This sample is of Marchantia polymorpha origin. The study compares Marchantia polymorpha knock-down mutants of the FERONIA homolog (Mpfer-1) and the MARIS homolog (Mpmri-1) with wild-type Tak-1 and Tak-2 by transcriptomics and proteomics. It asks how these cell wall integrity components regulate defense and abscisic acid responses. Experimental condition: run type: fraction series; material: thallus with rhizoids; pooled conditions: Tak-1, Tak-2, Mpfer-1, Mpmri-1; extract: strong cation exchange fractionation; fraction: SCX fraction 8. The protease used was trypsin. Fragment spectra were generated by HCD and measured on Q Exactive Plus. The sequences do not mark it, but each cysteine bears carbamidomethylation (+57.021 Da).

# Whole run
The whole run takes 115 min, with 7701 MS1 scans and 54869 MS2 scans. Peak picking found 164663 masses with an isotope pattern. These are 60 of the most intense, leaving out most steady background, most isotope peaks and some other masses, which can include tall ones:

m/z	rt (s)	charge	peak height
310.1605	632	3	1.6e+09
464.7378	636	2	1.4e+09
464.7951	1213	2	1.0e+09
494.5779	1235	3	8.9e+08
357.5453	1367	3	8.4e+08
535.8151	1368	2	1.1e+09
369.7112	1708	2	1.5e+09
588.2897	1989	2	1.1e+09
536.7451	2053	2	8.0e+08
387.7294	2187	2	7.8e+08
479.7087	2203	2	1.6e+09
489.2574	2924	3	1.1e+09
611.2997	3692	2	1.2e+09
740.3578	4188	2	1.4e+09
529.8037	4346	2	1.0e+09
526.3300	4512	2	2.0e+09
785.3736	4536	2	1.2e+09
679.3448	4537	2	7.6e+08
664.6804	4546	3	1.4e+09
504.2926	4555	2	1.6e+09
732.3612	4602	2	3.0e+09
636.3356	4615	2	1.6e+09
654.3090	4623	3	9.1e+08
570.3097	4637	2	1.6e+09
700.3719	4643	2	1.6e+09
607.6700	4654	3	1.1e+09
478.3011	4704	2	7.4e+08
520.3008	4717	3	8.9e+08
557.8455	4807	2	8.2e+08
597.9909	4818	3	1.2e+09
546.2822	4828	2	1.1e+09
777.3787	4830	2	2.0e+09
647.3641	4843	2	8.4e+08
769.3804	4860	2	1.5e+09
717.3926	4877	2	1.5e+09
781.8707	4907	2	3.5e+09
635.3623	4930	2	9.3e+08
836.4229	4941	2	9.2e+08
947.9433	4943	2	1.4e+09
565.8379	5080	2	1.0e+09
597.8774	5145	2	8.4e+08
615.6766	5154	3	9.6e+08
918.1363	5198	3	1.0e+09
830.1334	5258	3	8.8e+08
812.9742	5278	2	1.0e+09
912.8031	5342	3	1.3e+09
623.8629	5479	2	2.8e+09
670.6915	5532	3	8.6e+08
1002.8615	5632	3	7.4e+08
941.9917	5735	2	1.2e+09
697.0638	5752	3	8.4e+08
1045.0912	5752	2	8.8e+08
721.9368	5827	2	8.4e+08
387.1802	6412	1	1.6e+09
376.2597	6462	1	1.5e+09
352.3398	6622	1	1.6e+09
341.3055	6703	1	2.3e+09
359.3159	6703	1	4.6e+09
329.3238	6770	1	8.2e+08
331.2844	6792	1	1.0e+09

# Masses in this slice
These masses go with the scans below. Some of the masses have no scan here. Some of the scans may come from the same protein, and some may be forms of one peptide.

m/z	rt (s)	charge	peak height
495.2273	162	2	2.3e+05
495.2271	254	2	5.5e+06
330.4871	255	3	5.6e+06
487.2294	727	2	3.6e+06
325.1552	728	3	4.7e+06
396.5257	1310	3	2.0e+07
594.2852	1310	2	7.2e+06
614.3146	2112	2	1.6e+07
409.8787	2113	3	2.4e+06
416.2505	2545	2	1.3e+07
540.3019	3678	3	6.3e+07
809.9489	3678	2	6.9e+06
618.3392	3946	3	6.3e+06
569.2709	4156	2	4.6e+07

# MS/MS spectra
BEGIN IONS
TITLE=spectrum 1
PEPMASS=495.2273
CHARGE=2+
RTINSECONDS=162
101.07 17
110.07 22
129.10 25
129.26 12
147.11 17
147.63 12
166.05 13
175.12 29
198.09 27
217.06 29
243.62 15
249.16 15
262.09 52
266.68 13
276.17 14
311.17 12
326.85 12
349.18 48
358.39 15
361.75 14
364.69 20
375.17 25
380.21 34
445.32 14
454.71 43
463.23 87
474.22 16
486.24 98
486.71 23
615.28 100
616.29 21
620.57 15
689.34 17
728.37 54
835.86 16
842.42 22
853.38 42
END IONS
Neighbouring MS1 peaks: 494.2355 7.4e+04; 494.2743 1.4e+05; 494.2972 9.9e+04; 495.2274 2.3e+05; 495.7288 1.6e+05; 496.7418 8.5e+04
Proposed peptides: {"M[+15.9949]NLEHSSR": "99%"}
Explained peaks: 110.07 -> immonium H, 175.12 -> y1, 198.09 -> b2-CH4SO, 243.62 -> y4++, 262.09 -> b2, 311.17 -> b3-CH4SO, 349.18 -> y3, 364.69 -> y6++, 375.17 -> b3, 463.23 -> parent-CH4SO++, 486.24 -> y4, 486.71 -> parent-NH3++, 615.28 -> y5, 728.37 -> y6

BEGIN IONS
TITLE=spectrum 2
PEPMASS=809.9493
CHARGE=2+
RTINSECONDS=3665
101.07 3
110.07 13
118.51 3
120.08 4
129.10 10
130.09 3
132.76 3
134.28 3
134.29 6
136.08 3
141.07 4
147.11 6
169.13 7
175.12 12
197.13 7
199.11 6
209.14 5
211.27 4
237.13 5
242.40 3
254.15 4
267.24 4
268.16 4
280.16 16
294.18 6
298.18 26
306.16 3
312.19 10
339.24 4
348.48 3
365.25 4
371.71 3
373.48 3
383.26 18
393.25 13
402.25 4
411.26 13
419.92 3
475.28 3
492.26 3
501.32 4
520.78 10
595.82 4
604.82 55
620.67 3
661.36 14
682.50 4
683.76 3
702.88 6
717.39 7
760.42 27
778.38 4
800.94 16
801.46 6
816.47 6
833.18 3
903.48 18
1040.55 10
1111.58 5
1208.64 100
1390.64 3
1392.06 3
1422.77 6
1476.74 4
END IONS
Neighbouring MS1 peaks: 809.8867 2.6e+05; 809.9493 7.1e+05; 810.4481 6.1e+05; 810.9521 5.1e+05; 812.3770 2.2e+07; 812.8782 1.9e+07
Proposed peptides: {"VPTIPAHSVSEVVQR": "99%"}
Explained peaks: 101.07 -> immonium Q, 110.07 -> immonium H, 169.13 -> a2, 175.12 -> y1, 197.13 -> b2, 199.11 -> internal PT, 280.16 -> b3-H2O, 294.18 -> internal PTI-H2O, 298.18 -> b3, 312.19 -> internal PTI, 383.26 -> a4, 393.25 -> b4-H2O, 402.25 -> y3, 411.26 -> b4, 501.32 -> y4, 520.78 -> y9++, 595.82 -> y11-H2O++, 604.82 -> y11++, 661.36 -> y12++, 702.88 -> y13-H2O++, 717.39 -> y6, 760.42 -> y14++, 800.94 -> parent-H2O++, 903.48 -> y8, 1040.55 -> y9, 1111.58 -> y10, 1208.64 -> y11, 1422.77 -> y13

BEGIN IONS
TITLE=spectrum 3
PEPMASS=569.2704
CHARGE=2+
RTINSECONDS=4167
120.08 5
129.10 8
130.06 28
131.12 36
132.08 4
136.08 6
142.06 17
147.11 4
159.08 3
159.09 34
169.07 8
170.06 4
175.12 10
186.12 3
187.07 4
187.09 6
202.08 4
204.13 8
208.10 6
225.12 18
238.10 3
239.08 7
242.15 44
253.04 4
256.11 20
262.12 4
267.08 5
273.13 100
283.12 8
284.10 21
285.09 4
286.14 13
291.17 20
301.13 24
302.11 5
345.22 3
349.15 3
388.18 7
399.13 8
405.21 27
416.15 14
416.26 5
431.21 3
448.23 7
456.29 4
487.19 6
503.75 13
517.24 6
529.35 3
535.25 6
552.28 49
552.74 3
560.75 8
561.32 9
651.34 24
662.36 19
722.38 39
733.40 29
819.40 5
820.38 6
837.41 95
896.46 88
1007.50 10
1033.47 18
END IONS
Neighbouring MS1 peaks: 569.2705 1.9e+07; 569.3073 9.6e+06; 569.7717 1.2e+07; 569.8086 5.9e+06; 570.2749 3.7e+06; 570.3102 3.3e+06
Proposed peptides: {"NWDAVFNSGK": "99%"}
Explained peaks: 120.08 -> immonium F, 129.10 -> y1-H2O, 147.11 -> y1, 159.08 -> internal DA-CO, 159.09 -> immonium W, 186.12 -> y2-H2O, 187.07 -> internal DA, 202.08 -> internal NS, 204.13 -> y2, 262.12 -> internal FN, 273.13 -> a2, 283.12 -> b2-H2O, 284.10 -> b2-NH3, 286.14 -> internal DAV, 291.17 -> y3, 301.13 -> b2, 302.11 -> internal WD, 349.15 -> internal FNS, 388.18 -> y4-NH3, 399.13 -> b3-NH3, 405.21 -> y4, 416.15 -> b3, 487.19 -> b4, 535.25 -> y5-NH3, 552.28 -> y5, 560.75 -> parent-NH3++, 651.34 -> y6, 722.38 -> y7, 819.40 -> y8-H2O, 820.38 -> y8-NH3, 837.41 -> y8

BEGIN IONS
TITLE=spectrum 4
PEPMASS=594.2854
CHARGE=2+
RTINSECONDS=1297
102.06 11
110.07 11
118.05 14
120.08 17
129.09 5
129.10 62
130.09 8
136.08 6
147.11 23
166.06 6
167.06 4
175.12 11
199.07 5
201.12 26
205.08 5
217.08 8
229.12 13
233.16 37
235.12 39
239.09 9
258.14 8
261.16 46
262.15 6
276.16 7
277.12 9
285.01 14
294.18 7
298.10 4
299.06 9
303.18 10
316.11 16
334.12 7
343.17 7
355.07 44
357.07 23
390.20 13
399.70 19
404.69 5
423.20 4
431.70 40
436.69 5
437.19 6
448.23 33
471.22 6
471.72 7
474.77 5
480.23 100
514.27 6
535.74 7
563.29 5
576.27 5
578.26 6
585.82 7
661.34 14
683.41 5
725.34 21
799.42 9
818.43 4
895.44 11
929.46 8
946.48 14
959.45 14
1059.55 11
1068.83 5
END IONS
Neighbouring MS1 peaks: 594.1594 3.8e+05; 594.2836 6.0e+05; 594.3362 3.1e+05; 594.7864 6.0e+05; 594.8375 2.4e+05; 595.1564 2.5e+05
Proposed peptides: {"VEPHFM[+15.9949]QQR": "99%"}
Explained peaks: 102.06 -> immonium E, 110.07 -> immonium H, 120.08 -> immonium F, 175.12 -> y1, 201.12 -> a2, 229.12 -> b2, 303.18 -> y2, 399.70 -> y6-CH4SO++, 431.70 -> y6++, 448.23 -> y7-CH4SO++, 480.23 -> y7++, 514.27 -> y4-CH4SO, 535.74 -> y8-H2O++, 578.26 -> y4, 661.34 -> y5-CH4SO, 725.34 -> y5, 959.45 -> y7

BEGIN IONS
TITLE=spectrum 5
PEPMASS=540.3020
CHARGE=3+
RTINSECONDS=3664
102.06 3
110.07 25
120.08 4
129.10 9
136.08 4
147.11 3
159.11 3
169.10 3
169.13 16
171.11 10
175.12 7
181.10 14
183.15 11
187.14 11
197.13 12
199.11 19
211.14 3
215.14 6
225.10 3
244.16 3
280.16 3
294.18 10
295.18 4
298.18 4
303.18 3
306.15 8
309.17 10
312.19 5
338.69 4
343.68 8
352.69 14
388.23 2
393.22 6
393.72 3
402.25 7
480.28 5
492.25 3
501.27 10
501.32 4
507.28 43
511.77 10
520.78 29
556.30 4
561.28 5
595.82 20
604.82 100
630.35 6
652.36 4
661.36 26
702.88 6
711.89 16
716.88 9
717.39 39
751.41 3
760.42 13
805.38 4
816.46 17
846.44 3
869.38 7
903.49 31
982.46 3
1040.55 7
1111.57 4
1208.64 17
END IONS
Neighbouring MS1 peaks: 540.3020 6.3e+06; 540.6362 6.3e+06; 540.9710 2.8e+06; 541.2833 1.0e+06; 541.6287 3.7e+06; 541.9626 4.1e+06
Same neutral mass as scan 2, in a different charge state and at about the same time. Recurring here: that scan's y6, y8, y9, y9++, y11, y11++, y12++ and y14++.
Proposed peptides: {"VPTIPAHSVSEVVQR": "99%"}
Explained peaks: 102.06 -> immonium E, 110.07 -> immonium H, 169.10 -> internal PA, 169.13 -> a2, 171.11 -> internal PT-CO, 175.12 -> y1, 181.10 -> internal PT-H2O, 183.15 -> internal IP-CO, 187.14 -> internal TI-CO, 197.13 -> b2, 199.11 -> internal PT, 211.14 -> internal IP, 215.14 -> internal TI, 225.10 -> internal HS, 280.16 -> b3-H2O, 294.18 -> internal PTI-H2O, 298.18 -> b3, 303.18 -> y2, 306.15 -> internal PAH, 312.19 -> internal PTI, 402.25 -> y3, 480.28 -> internal PTIPA, 492.25 -> internal PAHSV, 507.28 -> y14+++, 511.77 -> y9-H2O++, 520.78 -> y9++, 556.30 -> y10++, 595.82 -> y11-H2O++, 604.82 -> y11++, 630.35 -> y5, 652.36 -> y12-H2O++, 661.36 -> y12++, 702.88 -> y13-H2O++, 711.89 -> y13++, 717.39 -> y6, 751.41 -> y14-H2O++, 760.42 -> y14++, 816.46 -> y7, 903.49 -> y8, 1040.55 -> y9, 1208.64 -> y11

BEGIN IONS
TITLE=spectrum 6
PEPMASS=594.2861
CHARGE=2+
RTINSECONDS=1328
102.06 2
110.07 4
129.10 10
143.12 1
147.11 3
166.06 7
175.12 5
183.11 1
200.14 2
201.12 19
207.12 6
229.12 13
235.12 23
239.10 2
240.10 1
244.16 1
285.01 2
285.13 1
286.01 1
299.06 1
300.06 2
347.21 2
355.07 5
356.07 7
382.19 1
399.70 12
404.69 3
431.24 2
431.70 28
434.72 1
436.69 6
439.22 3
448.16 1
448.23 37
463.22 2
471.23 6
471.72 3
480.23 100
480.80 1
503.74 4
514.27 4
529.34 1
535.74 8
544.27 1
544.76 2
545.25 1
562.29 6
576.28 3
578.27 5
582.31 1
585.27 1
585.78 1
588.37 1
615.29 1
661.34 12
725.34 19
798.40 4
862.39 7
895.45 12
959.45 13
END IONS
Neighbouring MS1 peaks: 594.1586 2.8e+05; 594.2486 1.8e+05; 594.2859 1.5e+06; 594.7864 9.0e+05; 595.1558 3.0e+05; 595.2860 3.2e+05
The same precursor as scan 4. Shared peaks include scan 4's b2, y1, y4, y5, y6++, y7 and y7++.
Proposed peptides: {"VEPHFM[+15.9949]QQR": "99%"}
Explained peaks: 102.06 -> immonium E, 110.07 -> immonium H, 175.12 -> y1, 201.12 -> a2, 207.12 -> internal PH-CO, 229.12 -> b2, 235.12 -> internal PH, 285.13 -> internal HF, 382.19 -> internal PHF, 399.70 -> y6-CH4SO++, 431.24 -> y3, 431.70 -> y6++, 448.23 -> y7-CH4SO++, 471.72 -> y7-NH3++, 480.23 -> y7++, 514.27 -> y4-CH4SO, 535.74 -> y8-H2O++, 562.29 -> parent-CH4SO++, 578.27 -> y4, 661.34 -> y5-CH4SO, 725.34 -> y5, 798.40 -> y6-CH4SO, 862.39 -> y6, 895.45 -> y7-CH4SO, 959.45 -> y7

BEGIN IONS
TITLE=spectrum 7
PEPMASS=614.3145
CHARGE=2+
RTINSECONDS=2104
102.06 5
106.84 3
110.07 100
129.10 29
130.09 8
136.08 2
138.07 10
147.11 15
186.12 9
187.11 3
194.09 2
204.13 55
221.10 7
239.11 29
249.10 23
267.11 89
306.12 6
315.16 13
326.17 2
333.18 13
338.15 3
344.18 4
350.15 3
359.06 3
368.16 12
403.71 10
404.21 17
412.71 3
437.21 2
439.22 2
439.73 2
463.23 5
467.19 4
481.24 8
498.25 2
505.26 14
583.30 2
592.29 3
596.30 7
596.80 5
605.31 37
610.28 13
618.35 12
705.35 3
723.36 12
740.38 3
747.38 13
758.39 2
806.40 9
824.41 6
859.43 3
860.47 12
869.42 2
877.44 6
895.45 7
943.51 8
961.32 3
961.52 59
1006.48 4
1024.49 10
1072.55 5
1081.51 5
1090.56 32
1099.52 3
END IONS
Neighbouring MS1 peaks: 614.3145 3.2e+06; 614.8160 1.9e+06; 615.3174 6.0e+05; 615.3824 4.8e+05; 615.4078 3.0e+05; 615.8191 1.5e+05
Proposed peptides: {"HETIELTAEGK": "99%"}
Explained peaks: 102.06 -> immonium E, 110.07 -> immonium H, 129.10 -> y1-H2O, 130.09 -> y1-NH3, 147.11 -> y1, 186.12 -> y2-H2O, 187.11 -> y2-NH3, 204.13 -> y2, 239.11 -> a2, 249.10 -> b2-H2O, 267.11 -> b2, 315.16 -> y3-H2O, 326.17 -> internal ETI-H2O, 333.18 -> y3, 344.18 -> internal ETI, 350.15 -> b3-H2O, 368.16 -> b3, 403.71 -> b7-H2O++, 404.21 -> y4, 412.71 -> b7++, 439.22 -> b8-H2O++, 463.23 -> b4-H2O, 481.24 -> b4, 505.26 -> y5, 605.31 -> parent-H2O++, 610.28 -> b5, 618.35 -> y6, 705.35 -> b6-H2O, 723.36 -> b6, 747.38 -> y7, 806.40 -> b7-H2O, 824.41 -> b7, 860.47 -> y8, 877.44 -> b8-H2O, 895.45 -> b8, 943.51 -> y9-H2O, 961.52 -> y9, 1006.48 -> b9-H2O, 1024.49 -> b9, 1072.55 -> y10-H2O, 1081.51 -> b10, 1090.56 -> y10

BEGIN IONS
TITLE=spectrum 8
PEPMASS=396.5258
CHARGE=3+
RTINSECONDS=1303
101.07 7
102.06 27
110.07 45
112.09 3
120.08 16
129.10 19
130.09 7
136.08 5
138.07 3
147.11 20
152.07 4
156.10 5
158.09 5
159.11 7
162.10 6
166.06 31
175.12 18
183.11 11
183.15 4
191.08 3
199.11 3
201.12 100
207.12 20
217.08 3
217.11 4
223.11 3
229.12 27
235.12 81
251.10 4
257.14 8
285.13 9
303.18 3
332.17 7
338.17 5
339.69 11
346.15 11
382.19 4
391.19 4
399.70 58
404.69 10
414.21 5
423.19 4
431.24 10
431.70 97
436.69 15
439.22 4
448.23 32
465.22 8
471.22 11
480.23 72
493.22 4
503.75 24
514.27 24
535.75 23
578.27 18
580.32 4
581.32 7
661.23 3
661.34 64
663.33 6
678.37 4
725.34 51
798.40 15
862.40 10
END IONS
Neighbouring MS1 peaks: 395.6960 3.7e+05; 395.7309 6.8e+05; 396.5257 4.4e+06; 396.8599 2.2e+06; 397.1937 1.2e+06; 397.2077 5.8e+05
The same neutral mass as scan 4, in a different charge state and at about the same time. Recurring here: scan 4's b2, y1, y2, y4, y5, y6++ and y7++.
Proposed peptides: {"VEPHFM[+15.9949]QQR": "99%"}
Explained peaks: 101.07 -> immonium Q, 102.06 -> immonium E, 110.07 -> immonium H, 112.09 -> immonium R-NH3, 120.08 -> immonium F, 158.09 -> y1-NH3, 175.12 -> y1, 201.12 -> a2, 207.12 -> internal PH-CO, 229.12 -> b2, 235.12 -> internal PH, 257.14 -> internal HF-CO, 285.13 -> internal HF, 303.18 -> y2, 382.19 -> internal PHF, 399.70 -> y6-CH4SO++, 414.21 -> y3-NH3, 423.19 -> y6-NH3++, 431.24 -> y3, 431.70 -> y6++, 448.23 -> y7-CH4SO++, 480.23 -> y7++, 514.27 -> y4-CH4SO, 535.75 -> y8-H2O++, 578.27 -> y4, 661.34 -> y5-CH4SO, 725.34 -> y5, 798.40 -> y6-CH4SO, 862.40 -> y6

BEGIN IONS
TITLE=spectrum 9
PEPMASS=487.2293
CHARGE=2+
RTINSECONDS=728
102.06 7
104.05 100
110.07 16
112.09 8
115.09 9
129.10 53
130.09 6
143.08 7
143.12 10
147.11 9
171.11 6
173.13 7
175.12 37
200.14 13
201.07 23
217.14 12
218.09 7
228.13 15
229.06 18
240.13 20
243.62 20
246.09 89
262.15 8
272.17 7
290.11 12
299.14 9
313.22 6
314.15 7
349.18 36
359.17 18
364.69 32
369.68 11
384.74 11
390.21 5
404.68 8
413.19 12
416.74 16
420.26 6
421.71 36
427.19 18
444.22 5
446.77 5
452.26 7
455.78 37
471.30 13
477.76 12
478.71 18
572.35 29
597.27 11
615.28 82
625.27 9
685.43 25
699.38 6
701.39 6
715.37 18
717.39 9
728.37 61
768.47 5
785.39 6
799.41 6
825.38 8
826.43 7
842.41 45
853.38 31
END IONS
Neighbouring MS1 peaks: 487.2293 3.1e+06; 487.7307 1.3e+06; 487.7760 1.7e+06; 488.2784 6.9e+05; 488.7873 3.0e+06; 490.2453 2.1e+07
Relative to scan 1, this peptide measures about 16.00 Da lighter. Shared peaks include that scan's y1, y3, y4++, y5, y6 and y6++. Shifted by that mass: scan 1's b2 to 246.09, b3 to 359.17.
Proposed peptides: {"MNLEHSSR": "99%"}
Explained peaks: 102.06 -> immonium E, 104.05 -> immonium M, 110.07 -> immonium H, 112.09 -> immonium R-NH3, 175.12 -> y1, 200.14 -> internal NL-CO, 218.09 -> a2, 228.13 -> internal NL, 229.06 -> b2-NH3, 243.62 -> y4++, 246.09 -> b2, 262.15 -> y2, 299.14 -> y5-H2O++, 349.18 -> y3, 359.17 -> b3, 364.69 -> y6++, 413.19 -> y7-NH3++, 421.71 -> y7++, 478.71 -> parent-NH3++, 597.27 -> y5-H2O, 615.28 -> y5, 625.27 -> b5, 728.37 -> y6, 825.38 -> y7-NH3, 842.41 -> y7

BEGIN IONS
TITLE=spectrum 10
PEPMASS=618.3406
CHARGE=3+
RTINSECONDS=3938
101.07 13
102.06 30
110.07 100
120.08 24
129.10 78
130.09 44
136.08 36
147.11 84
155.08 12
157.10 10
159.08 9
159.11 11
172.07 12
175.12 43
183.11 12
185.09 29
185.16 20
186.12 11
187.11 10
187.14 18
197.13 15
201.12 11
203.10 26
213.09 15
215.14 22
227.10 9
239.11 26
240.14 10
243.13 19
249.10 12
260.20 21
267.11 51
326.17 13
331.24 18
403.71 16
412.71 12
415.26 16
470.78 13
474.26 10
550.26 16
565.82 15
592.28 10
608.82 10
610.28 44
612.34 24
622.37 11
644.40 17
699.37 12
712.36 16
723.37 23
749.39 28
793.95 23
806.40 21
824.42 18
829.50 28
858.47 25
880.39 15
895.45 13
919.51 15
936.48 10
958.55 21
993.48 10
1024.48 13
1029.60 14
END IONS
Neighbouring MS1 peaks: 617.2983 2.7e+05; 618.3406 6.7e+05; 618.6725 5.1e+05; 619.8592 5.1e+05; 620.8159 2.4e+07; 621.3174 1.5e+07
Against scan 7, this peptide measures about 625.39 Da heavier. Recurring here: scan 7's b2, b5, b6, b7, b7++, b8, b9 and y1. Shifted by that mass: scan 7's y2 to 829.50 (y8 here), y3 to 958.55 (y9 here), y4 to 1029.60 (y10 here).
Proposed peptides: {"HETIELTAEGKDVVALK": "99%"}
Explained peaks: 102.06 -> immonium E, 110.07 -> immonium H, 129.10 -> y1-H2O, 130.09 -> y1-NH3, 147.11 -> y1, 186.12 -> internal GK, 187.14 -> internal TI-CO, 197.13 -> internal TI-H2O, 215.14 -> internal TI, 239.11 -> a2, 243.13 -> internal IE, 249.10 -> b2-H2O, 260.20 -> y2, 267.11 -> b2, 331.24 -> y3, 403.71 -> b7-H2O++, 412.71 -> b7++, 415.26 -> y8++, 470.78 -> y9-H2O++, 565.82 -> y11++, 592.28 -> b5-H2O, 610.28 -> b5, 612.34 -> parent-H2O+++, 622.37 -> y12++, 644.40 -> y6, 712.36 -> b13++, 723.37 -> b6, 793.95 -> y15++, 806.40 -> b7-H2O, 824.42 -> b7, 829.50 -> y8, 858.47 -> y16++, 895.45 -> b8, 958.55 -> y9, 1024.48 -> b9, 1029.60 -> y10

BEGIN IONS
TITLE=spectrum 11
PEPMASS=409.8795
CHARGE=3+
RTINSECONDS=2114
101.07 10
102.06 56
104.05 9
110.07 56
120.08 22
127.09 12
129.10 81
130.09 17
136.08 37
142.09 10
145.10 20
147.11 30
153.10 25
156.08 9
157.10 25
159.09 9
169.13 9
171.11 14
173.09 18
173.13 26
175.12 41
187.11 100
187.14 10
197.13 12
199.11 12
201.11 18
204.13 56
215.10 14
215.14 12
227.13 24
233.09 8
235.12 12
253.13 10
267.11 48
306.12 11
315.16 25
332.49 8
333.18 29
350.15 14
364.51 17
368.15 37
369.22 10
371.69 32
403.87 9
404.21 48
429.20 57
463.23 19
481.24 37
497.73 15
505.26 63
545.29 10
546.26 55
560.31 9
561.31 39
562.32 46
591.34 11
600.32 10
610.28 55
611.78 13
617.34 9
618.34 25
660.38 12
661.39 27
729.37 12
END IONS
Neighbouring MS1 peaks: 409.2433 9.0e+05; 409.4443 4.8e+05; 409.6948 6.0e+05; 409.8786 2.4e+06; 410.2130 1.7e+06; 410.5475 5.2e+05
Same neutral mass as scan 7, in a different charge state and at about the same time. Shared peaks include scan 7's b4, b5, y1, y2, y3, y4, y5 and y6.
Proposed peptides: {"HETIELTAEGK": "99%"}
Explained peaks: 102.06 -> immonium E, 110.07 -> immonium H, 129.10 -> y1-H2O, 130.09 -> y1-NH3, 145.10 -> internal TA-CO, 147.11 -> y1, 173.09 -> internal TA, 187.11 -> y2-NH3, 187.14 -> internal TI-CO, 197.13 -> internal TI-H2O, 204.13 -> y2, 215.14 -> internal TI, 253.13 -> y5++, 267.11 -> b2, 315.16 -> y3-H2O, 333.18 -> y3, 350.15 -> b3-H2O, 368.15 -> b3, 403.87 -> parent-H2O+++, 404.21 -> y4, 463.23 -> b4-H2O, 481.24 -> b4, 505.26 -> y5, 610.28 -> b5, 618.34 -> y6, 729.37 -> y7-H2O

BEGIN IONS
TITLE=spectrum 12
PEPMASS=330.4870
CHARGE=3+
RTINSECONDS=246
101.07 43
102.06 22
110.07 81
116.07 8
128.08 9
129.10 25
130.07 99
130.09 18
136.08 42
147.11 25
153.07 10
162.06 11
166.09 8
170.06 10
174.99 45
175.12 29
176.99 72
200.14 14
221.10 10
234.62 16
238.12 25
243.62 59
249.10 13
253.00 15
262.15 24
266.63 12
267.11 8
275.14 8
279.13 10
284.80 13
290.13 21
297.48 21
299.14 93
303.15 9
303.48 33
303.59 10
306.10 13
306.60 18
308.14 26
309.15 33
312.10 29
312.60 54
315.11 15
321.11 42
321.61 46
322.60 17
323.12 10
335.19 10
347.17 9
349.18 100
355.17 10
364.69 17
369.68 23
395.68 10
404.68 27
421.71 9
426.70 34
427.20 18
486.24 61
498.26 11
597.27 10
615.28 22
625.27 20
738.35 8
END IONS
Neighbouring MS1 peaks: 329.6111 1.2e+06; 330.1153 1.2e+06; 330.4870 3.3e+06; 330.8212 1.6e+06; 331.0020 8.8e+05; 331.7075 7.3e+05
The same neutral mass as scan 1, at another charge. Shared peaks include scan 1's y1, y3, y4, y4++, y5 and y6++.
Proposed peptides: {"M[+15.9949]NLEHSSR": "99%"}
Explained peaks: 102.06 -> immonium E, 110.07 -> immonium H, 166.09 -> y3-H2O++, 175.12 -> y1, 234.62 -> y4-H2O++, 243.62 -> y4++, 262.15 -> y2, 299.14 -> y5-H2O++, 308.14 -> y5++, 309.15 -> parent-CH4SO+++, 349.18 -> y3, 364.69 -> y6++, 421.71 -> y7++, 486.24 -> y4, 597.27 -> y5-H2O, 615.28 -> y5

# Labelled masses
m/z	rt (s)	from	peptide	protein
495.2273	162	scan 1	M[+15.9949]NLEHSSR	BTB domain-containing protein (A0AAF6ARB1)
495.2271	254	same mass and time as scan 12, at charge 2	M[+15.9949]NLEHSSR	BTB domain-containing protein (A0AAF6ARB1)
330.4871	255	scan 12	M[+15.9949]NLEHSSR	BTB domain-containing protein (A0AAF6ARB1)
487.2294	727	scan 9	MNLEHSSR	BTB domain-containing protein (A0AAF6ARB1)
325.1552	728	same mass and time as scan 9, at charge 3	MNLEHSSR	BTB domain-containing protein (A0AAF6ARB1)
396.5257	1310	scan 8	VEPHFM[+15.9949]QQR	BTB domain-containing protein (A0AAF6ARB1)
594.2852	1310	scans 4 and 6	VEPHFM[+15.9949]QQR	BTB domain-containing protein (A0AAF6ARB1)
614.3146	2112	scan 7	HETIELTAEGK	BTB domain-containing protein (A0AAF6ARB1)
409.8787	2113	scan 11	HETIELTAEGK	BTB domain-containing protein (A0AAF6ARB1)
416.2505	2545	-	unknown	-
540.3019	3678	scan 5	VPTIPAHSVSEVVQR	BTB domain-containing protein (A0AAF6ARB1)
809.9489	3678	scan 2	VPTIPAHSVSEVVQR	BTB domain-containing protein (A0AAF6ARB1)
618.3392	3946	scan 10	HETIELTAEGKDVVALK	BTB domain-containing protein (A0AAF6ARB1)
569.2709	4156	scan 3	NWDAVFNSGK	BTB domain-containing protein (A0AAF6ARB1)

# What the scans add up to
- Scans 1, 2, 3, 4, 5, 6, 7, 8, 9, 10, 11 and 12: 6 peptides of BTB domain-containing protein (Mp_1g17760, A0AAF6ARB1). These scans cover residues 173-214, 226-233 and 256-264 of its 355 residues.